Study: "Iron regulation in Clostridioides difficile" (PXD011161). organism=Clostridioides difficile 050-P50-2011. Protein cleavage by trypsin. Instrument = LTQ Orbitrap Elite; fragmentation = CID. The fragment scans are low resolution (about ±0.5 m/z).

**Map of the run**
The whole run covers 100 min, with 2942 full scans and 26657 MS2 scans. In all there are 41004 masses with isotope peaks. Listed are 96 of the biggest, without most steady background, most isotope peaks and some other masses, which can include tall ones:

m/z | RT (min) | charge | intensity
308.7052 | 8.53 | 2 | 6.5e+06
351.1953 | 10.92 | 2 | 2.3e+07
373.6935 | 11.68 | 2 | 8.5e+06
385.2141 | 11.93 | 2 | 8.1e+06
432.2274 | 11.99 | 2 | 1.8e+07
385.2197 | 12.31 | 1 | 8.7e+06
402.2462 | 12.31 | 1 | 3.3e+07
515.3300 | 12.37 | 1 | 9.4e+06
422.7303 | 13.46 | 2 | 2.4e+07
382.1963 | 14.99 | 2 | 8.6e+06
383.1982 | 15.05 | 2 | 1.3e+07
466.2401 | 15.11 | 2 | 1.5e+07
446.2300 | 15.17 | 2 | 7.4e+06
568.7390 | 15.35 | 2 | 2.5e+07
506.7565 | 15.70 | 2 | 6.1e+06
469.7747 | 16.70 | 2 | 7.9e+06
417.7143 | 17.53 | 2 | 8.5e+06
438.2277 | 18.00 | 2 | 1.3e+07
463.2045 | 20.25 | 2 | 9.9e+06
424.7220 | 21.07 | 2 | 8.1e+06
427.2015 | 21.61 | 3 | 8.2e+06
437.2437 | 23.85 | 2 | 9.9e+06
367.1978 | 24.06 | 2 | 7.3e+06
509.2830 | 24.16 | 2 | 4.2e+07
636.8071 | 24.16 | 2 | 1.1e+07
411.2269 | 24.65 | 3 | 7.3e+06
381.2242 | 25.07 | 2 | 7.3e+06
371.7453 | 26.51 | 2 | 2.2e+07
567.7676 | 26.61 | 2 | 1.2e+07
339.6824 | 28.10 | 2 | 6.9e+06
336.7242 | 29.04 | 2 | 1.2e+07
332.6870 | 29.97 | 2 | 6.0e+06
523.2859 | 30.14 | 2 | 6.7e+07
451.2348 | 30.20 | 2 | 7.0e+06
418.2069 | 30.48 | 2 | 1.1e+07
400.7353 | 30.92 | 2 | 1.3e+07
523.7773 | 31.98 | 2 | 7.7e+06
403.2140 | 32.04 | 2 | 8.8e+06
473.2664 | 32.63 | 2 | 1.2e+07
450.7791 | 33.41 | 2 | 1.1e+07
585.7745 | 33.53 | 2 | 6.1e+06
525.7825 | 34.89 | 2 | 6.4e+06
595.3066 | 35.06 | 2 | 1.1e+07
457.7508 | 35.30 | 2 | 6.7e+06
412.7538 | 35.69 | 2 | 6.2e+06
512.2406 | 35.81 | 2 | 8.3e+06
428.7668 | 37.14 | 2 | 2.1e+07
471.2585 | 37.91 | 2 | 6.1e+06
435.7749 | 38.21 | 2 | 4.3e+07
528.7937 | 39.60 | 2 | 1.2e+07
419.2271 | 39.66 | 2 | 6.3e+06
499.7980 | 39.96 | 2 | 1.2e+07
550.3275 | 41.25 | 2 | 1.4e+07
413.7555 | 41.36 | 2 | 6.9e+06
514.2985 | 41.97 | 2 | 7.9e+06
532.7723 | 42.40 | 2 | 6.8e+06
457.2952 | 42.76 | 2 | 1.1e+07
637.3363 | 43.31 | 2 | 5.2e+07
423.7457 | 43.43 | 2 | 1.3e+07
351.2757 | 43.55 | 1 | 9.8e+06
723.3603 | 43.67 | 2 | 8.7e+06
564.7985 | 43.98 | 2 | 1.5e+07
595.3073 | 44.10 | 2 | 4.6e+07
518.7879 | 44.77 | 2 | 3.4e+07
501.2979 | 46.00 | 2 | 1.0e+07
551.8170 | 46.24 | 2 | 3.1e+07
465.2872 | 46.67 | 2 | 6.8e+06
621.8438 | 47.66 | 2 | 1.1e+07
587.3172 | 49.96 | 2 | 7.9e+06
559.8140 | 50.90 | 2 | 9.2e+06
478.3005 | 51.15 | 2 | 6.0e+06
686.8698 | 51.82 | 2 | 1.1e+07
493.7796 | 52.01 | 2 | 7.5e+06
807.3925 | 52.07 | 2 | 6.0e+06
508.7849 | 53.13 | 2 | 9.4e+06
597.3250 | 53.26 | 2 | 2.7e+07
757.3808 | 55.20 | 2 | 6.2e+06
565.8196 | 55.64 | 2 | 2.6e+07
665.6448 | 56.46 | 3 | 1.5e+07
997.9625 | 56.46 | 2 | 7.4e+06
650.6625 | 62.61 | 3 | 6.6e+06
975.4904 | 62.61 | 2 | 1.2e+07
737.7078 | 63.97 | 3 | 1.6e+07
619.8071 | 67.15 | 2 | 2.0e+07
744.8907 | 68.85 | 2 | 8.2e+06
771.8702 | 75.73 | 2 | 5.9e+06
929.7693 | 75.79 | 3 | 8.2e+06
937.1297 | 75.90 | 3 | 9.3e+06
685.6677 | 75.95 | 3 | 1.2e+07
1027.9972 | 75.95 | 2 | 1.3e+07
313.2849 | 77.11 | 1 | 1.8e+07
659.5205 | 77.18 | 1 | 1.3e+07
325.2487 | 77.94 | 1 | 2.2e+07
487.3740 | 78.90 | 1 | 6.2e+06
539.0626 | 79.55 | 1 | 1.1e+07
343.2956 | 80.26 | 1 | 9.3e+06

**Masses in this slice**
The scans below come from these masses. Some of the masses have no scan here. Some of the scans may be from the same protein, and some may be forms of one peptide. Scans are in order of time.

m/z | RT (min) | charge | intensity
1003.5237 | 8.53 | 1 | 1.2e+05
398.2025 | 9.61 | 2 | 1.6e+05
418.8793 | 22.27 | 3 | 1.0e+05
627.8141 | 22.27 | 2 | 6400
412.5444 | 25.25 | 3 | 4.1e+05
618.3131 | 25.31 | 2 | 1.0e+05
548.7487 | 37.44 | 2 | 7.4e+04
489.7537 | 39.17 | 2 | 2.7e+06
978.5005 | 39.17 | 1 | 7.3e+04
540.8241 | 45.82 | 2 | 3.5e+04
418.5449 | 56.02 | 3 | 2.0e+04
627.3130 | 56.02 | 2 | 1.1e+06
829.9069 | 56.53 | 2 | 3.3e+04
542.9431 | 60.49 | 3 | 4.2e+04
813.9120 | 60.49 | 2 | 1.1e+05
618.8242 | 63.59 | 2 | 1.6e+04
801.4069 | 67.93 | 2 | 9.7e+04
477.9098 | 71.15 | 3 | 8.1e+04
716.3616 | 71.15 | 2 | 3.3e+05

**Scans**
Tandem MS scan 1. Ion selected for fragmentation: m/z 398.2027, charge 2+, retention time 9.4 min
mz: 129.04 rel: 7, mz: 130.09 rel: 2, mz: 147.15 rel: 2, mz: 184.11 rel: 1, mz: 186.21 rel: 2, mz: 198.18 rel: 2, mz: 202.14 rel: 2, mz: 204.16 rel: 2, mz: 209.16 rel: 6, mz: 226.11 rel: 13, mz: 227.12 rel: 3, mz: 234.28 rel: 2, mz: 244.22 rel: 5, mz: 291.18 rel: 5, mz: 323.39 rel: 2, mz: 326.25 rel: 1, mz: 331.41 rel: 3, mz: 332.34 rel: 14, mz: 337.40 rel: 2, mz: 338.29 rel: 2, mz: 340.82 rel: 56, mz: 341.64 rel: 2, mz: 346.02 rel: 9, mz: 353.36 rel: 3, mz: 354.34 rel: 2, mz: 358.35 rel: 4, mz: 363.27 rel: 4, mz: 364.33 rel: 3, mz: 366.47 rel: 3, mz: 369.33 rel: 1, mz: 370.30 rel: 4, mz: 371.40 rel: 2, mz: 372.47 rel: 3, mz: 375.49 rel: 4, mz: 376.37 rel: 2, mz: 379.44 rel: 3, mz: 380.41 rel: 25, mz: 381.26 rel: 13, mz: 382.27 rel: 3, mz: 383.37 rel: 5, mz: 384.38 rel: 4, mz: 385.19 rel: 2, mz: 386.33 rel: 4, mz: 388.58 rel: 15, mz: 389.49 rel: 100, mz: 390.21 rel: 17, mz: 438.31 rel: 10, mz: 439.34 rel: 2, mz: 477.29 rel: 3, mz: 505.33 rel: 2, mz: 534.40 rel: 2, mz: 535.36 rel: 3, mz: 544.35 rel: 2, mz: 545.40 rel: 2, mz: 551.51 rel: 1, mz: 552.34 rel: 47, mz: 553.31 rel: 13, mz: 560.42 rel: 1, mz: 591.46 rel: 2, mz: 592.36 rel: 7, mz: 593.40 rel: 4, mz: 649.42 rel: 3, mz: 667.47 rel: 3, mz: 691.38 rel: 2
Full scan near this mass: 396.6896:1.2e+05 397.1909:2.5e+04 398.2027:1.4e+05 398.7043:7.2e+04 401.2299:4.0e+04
Top hit: DKNFSGK
Match probability: 99%
Protein: Pyruvate carboxylase (pycA, Q18CA4)
Peak identities: y1 147.15, y2 204.16, b2-H2O 226.11, b2 244.22, y3 291.18, y6++ 340.82, b3 358.35, precursor-H2O++ 389.49, y4 438.31, y4 13C 439.34, a4 477.29, b4 505.33, y5-NH3 535.36, y5 552.34, y5 13C 553.31, b5 592.36, b6 649.42

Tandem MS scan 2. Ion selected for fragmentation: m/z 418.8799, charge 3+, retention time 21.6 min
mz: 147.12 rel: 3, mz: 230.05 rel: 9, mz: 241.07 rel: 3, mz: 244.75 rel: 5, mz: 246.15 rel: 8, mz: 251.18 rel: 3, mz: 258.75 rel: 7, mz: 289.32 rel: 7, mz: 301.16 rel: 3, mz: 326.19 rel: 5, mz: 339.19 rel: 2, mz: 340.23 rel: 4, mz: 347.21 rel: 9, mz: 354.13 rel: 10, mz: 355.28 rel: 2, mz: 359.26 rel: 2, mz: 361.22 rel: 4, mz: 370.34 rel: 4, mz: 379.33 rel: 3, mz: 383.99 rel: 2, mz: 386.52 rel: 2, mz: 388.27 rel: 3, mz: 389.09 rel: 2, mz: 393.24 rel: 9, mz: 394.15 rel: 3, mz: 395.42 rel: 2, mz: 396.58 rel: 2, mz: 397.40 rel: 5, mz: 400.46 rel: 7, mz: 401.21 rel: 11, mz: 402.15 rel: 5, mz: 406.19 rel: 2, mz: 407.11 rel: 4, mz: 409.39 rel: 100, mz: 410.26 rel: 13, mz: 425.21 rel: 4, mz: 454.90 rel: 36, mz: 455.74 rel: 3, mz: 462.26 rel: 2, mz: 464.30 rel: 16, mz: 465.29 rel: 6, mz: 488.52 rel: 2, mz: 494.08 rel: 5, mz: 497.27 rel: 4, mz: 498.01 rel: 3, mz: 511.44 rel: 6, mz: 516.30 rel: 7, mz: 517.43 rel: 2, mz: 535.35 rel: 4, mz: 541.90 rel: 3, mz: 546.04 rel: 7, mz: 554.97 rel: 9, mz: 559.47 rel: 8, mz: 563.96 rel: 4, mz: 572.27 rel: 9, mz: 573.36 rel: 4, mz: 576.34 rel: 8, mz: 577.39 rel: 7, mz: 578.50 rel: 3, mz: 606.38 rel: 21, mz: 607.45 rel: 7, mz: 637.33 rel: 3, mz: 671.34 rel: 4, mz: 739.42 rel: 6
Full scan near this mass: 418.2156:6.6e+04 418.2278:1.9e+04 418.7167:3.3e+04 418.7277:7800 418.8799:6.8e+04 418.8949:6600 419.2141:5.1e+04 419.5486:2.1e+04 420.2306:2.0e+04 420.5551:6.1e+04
Top hit: HLQHYNDISK
Match probability: 99%
Protein: Pyruvate carboxylase (pycA, Q18CA4)
Peak identities: y1 147.12, b2 251.18, y3 347.21, b3 379.33, b7++ 454.90, y4 462.26, b4 516.30, b4 13C 517.43, b9++ 554.97, y5 576.34, y6 739.42

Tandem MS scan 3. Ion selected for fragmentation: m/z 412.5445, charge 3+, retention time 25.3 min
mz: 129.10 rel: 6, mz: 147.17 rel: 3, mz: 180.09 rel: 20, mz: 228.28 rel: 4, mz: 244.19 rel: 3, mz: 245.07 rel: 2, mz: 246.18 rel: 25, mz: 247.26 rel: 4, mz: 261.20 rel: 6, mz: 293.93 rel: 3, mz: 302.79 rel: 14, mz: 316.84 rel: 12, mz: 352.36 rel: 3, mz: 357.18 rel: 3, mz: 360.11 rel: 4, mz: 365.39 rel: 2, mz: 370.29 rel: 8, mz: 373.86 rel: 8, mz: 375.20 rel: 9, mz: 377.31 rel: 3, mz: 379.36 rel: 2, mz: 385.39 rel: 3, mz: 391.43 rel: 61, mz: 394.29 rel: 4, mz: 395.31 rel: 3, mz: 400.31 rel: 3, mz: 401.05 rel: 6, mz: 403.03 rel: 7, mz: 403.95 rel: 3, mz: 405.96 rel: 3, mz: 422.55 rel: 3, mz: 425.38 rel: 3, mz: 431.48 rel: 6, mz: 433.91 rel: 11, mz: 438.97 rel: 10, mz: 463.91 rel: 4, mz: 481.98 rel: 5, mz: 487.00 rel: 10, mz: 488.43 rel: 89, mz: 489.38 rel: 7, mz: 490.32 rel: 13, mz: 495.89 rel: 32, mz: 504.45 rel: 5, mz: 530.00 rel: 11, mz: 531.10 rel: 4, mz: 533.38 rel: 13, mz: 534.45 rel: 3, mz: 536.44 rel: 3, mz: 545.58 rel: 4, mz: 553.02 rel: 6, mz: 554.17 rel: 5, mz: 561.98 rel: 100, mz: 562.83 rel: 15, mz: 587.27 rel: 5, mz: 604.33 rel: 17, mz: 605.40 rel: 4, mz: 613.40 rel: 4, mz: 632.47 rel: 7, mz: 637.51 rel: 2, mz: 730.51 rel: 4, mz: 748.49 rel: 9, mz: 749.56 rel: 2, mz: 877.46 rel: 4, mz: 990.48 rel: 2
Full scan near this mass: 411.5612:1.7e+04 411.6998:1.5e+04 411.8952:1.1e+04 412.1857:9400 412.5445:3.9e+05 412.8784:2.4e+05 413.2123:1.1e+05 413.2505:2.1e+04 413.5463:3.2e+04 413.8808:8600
Top hit: IM(+15.99)VKEEDEVK
Match probability: 99%
Protein: Pyruvate carboxylase (pycA, Q18CA4)
Peak identities: y1 147.17, y2-H2O 228.28, y2 246.18, b2 261.20, b3 360.11, b6++ 373.86, b7++ 431.48, y7++ 438.97, b8-H2O++ 487.00, b4 or y8++ 488.43, y4 490.32, b8++ 495.89, y9++ 561.98, y6 748.49, y6 13C 749.56, b8 990.48

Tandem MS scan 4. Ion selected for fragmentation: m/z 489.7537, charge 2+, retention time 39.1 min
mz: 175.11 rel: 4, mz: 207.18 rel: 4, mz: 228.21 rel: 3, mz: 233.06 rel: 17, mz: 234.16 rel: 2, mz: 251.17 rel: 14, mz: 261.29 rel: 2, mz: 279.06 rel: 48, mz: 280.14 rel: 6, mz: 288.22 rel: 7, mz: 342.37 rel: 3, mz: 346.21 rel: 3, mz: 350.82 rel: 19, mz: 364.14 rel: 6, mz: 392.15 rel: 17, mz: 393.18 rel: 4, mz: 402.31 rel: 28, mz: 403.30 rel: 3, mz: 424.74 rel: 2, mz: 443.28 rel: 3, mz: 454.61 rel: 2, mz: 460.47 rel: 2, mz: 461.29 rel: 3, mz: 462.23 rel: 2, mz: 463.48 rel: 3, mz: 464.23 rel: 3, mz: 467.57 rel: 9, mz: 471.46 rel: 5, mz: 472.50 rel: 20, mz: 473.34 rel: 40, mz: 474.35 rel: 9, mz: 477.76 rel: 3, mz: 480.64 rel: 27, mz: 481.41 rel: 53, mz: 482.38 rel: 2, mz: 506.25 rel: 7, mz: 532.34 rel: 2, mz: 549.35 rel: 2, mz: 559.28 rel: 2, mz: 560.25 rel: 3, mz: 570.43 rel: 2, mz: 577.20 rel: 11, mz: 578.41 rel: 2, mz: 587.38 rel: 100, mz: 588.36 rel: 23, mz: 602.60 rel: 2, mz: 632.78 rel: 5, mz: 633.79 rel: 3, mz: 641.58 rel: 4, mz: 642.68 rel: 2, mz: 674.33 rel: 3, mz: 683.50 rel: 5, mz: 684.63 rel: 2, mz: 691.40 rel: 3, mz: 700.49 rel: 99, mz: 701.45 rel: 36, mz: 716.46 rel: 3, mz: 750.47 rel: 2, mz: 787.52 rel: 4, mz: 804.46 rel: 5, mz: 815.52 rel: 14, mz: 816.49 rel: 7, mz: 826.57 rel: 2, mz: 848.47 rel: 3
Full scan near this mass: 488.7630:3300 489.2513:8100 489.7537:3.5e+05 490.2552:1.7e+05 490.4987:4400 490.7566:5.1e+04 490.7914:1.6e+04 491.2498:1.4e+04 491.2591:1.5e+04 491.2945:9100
Top hit: YDINANIR
Match probability: 99%
Protein: Pyruvate carboxylase (pycA, Q18CA4)
Peak identities: y1 175.11, a2 251.17, b2 279.06, y2 288.22, y6++ 350.82, a3 364.14, b3 392.15, b3 13C 393.18, y3 402.31, y3 13C 403.30, y4 473.34, y4 13C 474.35, precursor-H2O++ 480.64, b4 506.25, a5 549.35, b5-H2O 559.28, b5-NH3 560.25, b5 577.20, y5 587.38, y5 13C 588.36, b6-NH3 674.33, y6-NH3 683.50, y6-NH3 13C 684.63, b6 691.40, y6 700.49, y6 13C 701.45, b7 804.46, y7 815.52, y7 13C 816.49

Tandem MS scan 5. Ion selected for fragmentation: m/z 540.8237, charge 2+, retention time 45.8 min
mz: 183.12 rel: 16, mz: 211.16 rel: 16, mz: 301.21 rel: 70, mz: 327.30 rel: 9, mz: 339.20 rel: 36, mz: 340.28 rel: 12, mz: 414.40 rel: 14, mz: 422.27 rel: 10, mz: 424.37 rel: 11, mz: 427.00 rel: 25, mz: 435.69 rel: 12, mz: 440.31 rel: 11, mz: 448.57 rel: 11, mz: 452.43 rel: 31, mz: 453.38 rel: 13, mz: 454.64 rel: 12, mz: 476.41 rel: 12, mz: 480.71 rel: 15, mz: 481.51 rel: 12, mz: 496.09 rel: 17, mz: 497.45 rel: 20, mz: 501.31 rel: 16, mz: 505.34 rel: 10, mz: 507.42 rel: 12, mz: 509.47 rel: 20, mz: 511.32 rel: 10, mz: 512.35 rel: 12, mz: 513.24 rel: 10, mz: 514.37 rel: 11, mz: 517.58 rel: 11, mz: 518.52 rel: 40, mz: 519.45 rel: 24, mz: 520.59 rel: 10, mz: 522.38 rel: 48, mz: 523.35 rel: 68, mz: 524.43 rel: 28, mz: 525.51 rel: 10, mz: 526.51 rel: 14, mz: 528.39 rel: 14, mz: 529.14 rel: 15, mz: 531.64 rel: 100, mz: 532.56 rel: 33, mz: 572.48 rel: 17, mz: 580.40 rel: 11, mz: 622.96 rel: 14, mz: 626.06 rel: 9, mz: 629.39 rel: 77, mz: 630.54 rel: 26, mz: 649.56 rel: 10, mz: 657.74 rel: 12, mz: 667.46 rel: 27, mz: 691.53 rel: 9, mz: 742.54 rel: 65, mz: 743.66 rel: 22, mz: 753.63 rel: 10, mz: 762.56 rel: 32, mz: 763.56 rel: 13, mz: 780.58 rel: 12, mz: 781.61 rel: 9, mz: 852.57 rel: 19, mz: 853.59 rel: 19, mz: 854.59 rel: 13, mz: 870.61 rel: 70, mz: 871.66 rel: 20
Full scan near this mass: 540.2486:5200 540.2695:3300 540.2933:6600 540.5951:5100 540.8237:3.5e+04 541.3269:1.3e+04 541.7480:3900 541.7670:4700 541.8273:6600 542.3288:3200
Top hit: PLQIGASIPGK
Match probability: 99%
Protein: Pyruvate carboxylase (pycA, Q18CA4)
Peak identities: a2 183.12, b2 211.16, y3 301.21, b3 339.20, y4 414.40, a4 424.37, b4 452.43, b4 13C 453.38, y5 501.31, b5 509.47, precursor-H2O++ 531.64, y6 572.48, b6 580.40, y7 629.39, y7 13C 630.54, b7 667.46, y8 742.54, y8 13C 743.66, b8-H2O 762.56, b8 780.58, y9 870.61, y9 13C 871.66

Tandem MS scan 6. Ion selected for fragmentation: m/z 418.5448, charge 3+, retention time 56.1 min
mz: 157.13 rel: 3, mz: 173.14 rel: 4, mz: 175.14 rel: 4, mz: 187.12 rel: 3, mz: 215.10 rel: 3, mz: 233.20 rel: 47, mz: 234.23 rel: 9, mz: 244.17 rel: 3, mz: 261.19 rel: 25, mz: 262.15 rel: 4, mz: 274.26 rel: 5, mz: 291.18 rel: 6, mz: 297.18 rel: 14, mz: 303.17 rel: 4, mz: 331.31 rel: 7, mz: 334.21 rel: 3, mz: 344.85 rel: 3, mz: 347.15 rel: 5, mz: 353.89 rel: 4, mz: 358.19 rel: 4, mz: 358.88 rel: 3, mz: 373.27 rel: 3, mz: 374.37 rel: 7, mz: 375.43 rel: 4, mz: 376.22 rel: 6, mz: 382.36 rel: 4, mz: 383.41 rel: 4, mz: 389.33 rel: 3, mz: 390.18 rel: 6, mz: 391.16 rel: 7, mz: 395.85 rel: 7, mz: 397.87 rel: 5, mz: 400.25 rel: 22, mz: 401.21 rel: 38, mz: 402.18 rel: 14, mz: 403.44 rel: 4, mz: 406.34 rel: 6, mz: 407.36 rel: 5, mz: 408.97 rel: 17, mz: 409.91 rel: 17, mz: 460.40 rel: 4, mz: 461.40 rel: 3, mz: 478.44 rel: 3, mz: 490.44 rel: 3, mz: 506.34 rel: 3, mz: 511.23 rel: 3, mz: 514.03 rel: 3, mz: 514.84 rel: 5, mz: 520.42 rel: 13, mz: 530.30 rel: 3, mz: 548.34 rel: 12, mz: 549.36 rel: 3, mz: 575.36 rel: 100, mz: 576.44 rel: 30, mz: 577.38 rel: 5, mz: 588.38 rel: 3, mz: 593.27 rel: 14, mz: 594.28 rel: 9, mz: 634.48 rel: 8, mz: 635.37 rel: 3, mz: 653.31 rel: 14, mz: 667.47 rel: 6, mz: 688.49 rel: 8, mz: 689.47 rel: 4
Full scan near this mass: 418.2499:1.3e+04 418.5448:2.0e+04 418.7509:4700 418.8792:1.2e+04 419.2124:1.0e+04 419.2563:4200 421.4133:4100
Top hit: TIGFELN(+0.98)GM(+15.99)VR
Match probability: 99%
Protein: Pyruvate carboxylase (pycA, Q18CA4)
Peak identities: y1 175.14, a2 187.12, b2 215.10, a3 244.17, y2 274.26, y5++ 297.18, b4-H2O 401.21, b4-H2O 13C 402.18, y9++ 520.42, b5 548.34, b5 13C 549.36, y5 593.27

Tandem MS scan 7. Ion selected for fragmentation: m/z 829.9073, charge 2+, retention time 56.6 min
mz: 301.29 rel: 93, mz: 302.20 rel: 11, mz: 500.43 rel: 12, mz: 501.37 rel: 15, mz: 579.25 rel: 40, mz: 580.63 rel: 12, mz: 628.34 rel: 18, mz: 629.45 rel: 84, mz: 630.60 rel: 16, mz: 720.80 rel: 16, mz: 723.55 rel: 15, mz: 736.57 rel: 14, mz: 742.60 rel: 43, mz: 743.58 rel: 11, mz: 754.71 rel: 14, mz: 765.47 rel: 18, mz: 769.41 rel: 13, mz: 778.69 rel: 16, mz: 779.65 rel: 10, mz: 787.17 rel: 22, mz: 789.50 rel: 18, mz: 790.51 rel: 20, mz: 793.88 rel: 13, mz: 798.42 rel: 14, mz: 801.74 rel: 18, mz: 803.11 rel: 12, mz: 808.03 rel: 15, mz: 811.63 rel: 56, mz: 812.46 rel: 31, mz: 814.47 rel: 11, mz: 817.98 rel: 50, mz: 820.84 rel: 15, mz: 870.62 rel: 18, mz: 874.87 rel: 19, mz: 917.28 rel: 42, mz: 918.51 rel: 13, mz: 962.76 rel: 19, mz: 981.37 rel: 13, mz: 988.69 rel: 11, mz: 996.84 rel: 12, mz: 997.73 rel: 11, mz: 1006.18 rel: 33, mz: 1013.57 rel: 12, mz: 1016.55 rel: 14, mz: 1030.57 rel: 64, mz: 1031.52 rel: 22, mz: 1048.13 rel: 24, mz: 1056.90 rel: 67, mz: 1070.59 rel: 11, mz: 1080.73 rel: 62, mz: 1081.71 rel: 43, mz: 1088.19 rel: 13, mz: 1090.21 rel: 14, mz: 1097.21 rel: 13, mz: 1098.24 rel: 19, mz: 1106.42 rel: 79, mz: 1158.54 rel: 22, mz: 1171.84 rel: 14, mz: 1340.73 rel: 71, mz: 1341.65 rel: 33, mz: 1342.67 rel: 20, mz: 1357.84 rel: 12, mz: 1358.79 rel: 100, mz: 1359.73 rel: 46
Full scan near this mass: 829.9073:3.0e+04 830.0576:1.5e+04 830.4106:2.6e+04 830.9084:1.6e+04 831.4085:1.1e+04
Top hit: ADM(+31.99)NDPLQIGASIPGK
Match probability: 35%
Runners-up: other, probability 65%
Protein: Pyruvate carboxylase (pycA, Q18CA4), if the peptide is right
Peak identities: y3 301.29, y5 501.37, b5 579.25, y7 629.45, y7 13C 630.60, y8 742.60, y8 13C 743.58, b7 789.50, precursor-H2O++ 820.84, y9 870.62, b9-NH3 1013.57, b9 1030.57, b9 13C 1031.52, b10-NH3 1070.59, y11 1080.73, y11 13C 1081.71, b11 1158.54, b13-H2O 1340.73, b13-H2O 13C 1341.65, b13 1358.79, b13 13C 1359.73

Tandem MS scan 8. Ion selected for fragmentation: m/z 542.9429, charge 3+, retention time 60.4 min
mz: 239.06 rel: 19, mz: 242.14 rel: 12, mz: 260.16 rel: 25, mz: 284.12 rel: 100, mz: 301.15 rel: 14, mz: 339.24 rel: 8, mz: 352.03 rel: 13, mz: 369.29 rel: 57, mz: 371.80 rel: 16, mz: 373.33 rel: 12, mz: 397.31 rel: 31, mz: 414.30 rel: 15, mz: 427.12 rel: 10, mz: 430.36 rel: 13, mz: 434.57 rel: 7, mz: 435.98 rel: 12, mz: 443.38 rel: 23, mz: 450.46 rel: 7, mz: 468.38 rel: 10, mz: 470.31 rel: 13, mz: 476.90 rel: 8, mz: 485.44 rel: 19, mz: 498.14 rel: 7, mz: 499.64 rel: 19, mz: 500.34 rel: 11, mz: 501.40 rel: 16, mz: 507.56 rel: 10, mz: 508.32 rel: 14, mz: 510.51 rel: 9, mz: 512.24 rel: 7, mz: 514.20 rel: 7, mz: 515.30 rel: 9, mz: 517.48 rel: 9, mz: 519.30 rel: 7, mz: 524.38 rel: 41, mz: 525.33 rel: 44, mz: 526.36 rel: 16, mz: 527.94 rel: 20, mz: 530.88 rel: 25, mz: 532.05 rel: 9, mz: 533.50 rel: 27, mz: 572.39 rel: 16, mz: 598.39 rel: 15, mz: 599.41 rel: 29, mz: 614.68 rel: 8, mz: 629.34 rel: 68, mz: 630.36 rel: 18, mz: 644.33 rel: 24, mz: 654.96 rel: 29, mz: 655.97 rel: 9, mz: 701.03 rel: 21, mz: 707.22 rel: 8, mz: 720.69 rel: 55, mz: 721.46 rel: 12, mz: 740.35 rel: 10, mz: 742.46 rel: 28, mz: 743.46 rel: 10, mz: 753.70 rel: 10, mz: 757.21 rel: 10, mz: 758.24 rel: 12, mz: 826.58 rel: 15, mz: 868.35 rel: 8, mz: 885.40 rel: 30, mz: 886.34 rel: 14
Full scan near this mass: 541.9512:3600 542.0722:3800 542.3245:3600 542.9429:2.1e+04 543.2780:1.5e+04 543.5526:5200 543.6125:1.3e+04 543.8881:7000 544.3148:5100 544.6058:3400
Relative to scan 5, the neutral mass is about 546.17 Da heavier. Recurring here: scan 5's y3, y4, y5, y6, y7 and y8. Moved by the same mass: that scan's b3 to 885.40 (b8 here).
Top hit: ADMNDPLQIGASIPGK
Match probability: 99%
Protein: Pyruvate carboxylase (pycA, Q18CA4)
Peak identities: y3 301.15, y8++ 371.80, y4-NH3 397.31, y4 414.30, y9++ 435.98, b8++ 443.38, y5 501.40, y6 572.39, y12++ or b12-H2O++ 598.39, y7 629.34, y7 13C 630.36, b6 644.33, y14++ 720.69, b7-NH3 740.35, y8 742.46, y8 13C 743.46, b8-NH3 868.35, b8 885.40, b8 13C 886.34

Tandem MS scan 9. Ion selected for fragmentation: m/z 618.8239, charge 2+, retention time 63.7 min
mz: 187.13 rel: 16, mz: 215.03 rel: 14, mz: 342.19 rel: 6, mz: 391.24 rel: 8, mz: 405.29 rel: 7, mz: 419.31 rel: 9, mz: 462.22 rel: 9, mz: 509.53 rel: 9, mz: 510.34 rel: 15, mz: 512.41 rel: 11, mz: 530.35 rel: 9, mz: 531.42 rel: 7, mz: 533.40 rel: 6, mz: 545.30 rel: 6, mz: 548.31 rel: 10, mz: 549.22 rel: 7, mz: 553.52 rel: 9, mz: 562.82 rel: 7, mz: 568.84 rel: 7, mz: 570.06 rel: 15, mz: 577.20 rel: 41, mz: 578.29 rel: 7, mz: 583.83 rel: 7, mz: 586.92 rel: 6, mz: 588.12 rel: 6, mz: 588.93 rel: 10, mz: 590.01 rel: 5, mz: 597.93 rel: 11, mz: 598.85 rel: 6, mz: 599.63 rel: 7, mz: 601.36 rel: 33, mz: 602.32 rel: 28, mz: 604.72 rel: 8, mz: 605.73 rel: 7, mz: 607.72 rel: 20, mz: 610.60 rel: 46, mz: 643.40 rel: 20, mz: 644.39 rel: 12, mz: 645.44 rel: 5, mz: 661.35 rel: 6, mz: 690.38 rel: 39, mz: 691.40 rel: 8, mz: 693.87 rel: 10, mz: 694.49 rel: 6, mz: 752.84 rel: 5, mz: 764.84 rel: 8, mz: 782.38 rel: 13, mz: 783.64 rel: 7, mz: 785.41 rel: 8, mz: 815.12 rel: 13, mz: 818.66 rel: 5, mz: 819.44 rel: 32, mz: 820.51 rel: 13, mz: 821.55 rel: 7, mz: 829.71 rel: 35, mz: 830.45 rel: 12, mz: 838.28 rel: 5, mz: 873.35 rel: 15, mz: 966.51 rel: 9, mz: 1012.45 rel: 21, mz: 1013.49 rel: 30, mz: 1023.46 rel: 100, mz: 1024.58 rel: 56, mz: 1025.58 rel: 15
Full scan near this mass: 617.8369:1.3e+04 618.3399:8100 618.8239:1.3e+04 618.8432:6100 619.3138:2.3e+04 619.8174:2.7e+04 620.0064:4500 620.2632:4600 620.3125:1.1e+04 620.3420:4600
Top hit: TIGFELNGMVR
Match probability: 90%
Protein: Pyruvate carboxylase (pycA, Q18CA4)
Peak identities: a2 187.13, b2 215.03, a4 391.24, y3 405.29, b4 419.31, y4 462.22, b5-H2O 530.35, b5 548.31, b6-H2O 643.40, b6 661.35

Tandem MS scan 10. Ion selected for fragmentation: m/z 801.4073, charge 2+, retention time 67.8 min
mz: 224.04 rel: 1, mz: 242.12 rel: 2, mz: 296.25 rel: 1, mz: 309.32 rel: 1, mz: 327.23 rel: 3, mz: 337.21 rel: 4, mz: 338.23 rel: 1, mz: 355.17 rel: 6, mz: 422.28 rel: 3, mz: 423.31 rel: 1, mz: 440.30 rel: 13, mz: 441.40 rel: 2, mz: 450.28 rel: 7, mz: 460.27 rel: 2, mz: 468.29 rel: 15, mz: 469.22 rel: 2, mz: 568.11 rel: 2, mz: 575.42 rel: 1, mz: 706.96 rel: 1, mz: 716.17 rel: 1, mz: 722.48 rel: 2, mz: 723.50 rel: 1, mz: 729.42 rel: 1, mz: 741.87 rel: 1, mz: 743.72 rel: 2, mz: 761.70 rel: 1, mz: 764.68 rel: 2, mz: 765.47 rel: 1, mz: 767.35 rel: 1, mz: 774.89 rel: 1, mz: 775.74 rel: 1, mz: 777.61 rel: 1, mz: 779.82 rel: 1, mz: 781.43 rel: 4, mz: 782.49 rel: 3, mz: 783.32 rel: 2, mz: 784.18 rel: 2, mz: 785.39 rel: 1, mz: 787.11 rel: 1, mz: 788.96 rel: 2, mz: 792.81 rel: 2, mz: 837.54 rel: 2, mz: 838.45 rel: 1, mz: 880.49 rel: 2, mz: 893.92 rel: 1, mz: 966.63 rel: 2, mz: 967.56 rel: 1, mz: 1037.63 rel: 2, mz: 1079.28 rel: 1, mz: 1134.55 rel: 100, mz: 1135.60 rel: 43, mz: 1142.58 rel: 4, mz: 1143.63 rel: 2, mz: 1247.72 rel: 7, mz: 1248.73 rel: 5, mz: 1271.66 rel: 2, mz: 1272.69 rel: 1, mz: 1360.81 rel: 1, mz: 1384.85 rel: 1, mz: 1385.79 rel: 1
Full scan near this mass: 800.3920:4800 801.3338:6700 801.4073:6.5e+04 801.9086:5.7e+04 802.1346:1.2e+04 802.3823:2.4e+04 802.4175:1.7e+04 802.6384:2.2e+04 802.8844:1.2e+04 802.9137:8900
Top hit: PGSLLPAEDFDEIAK
Match probability: 99%
Protein: Pyruvate carboxylase (pycA, Q18CA4)
Peak identities: a4 327.23, b4-H2O 337.21, b4 355.17, a5 440.30, b5-H2O 450.28, y4 460.27, b5 468.29, b5 13C 469.22, y6 722.48, y6 13C 723.50, y10 1134.55, y10 13C 1135.60, b11 1142.58, b11 13C 1143.63, y11 1247.72, y11 13C 1248.73, b12 1271.66, b12 13C 1272.69

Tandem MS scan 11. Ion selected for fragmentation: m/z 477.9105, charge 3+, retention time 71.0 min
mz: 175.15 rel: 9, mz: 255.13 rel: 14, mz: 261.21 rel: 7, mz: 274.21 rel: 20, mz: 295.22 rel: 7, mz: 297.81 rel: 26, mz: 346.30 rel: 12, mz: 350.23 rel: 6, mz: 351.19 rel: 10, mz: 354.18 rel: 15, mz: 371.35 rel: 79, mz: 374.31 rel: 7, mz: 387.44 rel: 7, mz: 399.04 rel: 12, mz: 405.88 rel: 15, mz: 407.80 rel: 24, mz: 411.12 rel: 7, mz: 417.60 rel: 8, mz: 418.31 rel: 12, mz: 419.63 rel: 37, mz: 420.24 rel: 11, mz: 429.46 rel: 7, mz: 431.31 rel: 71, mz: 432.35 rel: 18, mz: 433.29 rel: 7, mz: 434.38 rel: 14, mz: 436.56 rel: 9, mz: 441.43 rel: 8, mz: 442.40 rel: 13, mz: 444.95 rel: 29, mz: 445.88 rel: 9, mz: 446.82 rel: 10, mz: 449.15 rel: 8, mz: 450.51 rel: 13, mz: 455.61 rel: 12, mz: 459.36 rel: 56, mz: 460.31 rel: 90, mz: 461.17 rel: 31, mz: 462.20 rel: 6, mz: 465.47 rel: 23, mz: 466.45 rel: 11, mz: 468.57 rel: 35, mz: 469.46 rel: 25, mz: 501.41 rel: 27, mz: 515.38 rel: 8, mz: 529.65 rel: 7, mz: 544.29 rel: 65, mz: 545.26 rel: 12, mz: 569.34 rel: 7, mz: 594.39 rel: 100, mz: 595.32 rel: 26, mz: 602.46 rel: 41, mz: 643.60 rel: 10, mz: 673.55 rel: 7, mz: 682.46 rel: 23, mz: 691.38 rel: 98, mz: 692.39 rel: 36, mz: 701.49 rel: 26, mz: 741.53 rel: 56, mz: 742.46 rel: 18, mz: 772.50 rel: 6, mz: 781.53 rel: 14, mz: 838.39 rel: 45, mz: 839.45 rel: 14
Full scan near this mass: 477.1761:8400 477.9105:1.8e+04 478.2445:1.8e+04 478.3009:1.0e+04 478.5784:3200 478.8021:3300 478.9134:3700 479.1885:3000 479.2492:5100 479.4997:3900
Top hit: LESDVFFYGLNK
Match probability: 99%
Protein: Pyruvate carboxylase (pycA, Q18CA4)
Peak identities: y2 261.21, y5++ 297.81, b6++ 346.30, y6++ 371.35, y3 374.31, b7++ 419.63, y4 431.31, y4 13C 432.35, y7++ 444.95, b8++ 501.41, b5 544.29, b5 13C 545.26, y5 594.39, b11++ 643.60, b6 691.38, b6 13C 692.39, y6 741.53, y6 13C 742.46, b7 838.39, b7 13C 839.45

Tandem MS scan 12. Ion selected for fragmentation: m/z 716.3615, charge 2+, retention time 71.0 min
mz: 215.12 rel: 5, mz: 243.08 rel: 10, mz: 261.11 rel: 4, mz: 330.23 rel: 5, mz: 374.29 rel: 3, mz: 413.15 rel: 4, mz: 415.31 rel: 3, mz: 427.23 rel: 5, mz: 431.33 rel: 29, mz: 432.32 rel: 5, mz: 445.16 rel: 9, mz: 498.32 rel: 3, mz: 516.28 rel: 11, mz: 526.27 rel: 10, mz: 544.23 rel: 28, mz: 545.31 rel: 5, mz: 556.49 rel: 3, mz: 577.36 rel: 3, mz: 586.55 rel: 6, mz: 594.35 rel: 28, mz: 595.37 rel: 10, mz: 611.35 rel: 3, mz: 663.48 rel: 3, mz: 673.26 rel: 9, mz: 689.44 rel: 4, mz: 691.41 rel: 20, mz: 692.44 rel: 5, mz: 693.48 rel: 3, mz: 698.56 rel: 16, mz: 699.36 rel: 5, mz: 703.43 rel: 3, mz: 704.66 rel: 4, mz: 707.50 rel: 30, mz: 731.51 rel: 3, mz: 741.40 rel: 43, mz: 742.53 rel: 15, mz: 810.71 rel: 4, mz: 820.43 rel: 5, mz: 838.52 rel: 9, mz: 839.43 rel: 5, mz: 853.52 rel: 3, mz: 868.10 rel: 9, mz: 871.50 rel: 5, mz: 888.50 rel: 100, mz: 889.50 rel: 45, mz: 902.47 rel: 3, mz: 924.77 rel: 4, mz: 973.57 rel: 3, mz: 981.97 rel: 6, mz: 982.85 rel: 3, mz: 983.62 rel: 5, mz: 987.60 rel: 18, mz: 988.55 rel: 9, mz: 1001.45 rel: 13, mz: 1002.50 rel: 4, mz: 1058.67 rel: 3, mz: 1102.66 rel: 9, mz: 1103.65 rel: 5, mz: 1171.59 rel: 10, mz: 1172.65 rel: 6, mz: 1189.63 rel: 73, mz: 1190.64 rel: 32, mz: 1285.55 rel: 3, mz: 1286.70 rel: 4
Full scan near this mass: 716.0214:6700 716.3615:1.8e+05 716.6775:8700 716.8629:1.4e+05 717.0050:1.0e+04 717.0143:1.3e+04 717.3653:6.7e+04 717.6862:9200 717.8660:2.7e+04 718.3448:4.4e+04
Same neutral mass as scan 11, at another charge and at about the same time. The peaks in common include scan 11's b5, b6, b7, y2, y3, y4, y5 and y6.
Top hit: LESDVFFYGLNK
Match probability: 99%
Protein: Pyruvate carboxylase (pycA, Q18CA4)
Peak identities: a2 215.12, b2 243.08, y2 261.11, b3 330.23, y3 374.29, b4-H2O 427.23, y4 431.33, y4 13C 432.32, b4 445.16, a5 516.28, b5-H2O 526.27, b5 544.23, b5 13C 545.31, y5-NH3 577.36, y5 594.35, b6-H2O 673.26, b6 691.41, b6 13C 692.44, precursor-H2O++ 707.50, y6 741.40, y6 13C 742.53, b7-H2O 820.43, b7 838.52, b7 13C 839.43, y7-NH3 871.50, y7 888.50, y7 13C 889.50, a8 973.57, b8-H2O 983.62, y8 987.60, y8 13C 988.55, b8 1001.45, b8 13C 1002.50, y9 1102.66, y9 13C 1103.65, b10 1171.59, y10 1189.63, y10 13C 1190.64, b11 1285.55

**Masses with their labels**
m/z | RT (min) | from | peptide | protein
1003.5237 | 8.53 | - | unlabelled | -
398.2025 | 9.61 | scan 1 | DKNFSGK | pycA
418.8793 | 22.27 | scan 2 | HLQHYNDISK | pycA
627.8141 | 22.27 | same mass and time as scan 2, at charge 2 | HLQHYNDISK | pycA
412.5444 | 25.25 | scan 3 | IM(+15.99)VKEEDEVK | pycA
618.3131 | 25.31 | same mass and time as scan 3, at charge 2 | IM(+15.99)VKEEDEVK | pycA
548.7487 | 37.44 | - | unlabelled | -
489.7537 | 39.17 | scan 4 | YDINANIR | pycA
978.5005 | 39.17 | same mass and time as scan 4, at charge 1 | YDINANIR | pycA
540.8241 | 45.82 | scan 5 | PLQIGASIPGK | pycA
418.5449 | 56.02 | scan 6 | TIGFELN(+0.98)GM(+15.99)VR | pycA
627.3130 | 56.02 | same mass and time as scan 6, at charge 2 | TIGFELN(+0.98)GM(+15.99)VR | pycA
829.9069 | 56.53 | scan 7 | ADM(+31.99)NDPLQIGASIPGK (only a guess) | pycA, if the peptide is right
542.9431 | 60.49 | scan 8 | ADMNDPLQIGASIPGK | pycA
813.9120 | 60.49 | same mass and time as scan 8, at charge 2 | ADMNDPLQIGASIPGK | pycA
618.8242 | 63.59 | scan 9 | TIGFELNGMVR | pycA
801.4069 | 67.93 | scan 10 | PGSLLPAEDFDEIAK | pycA
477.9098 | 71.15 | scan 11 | LESDVFFYGLNK | pycA
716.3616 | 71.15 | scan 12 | LESDVFFYGLNK | pycA

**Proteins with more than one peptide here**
- Scans 1, 2, 3, 4, 5, 6, 8, 9, 10, 11 and 12: 9 peptides of Pyruvate carboxylase (pycA, Q18CA4). These scans cover residues 943-957, 963-970, 988-1009, 1040-1050, 1056-1062, 1069-1084 and 1088-1097 of its 1143 residues. Scan 7 may belong here too.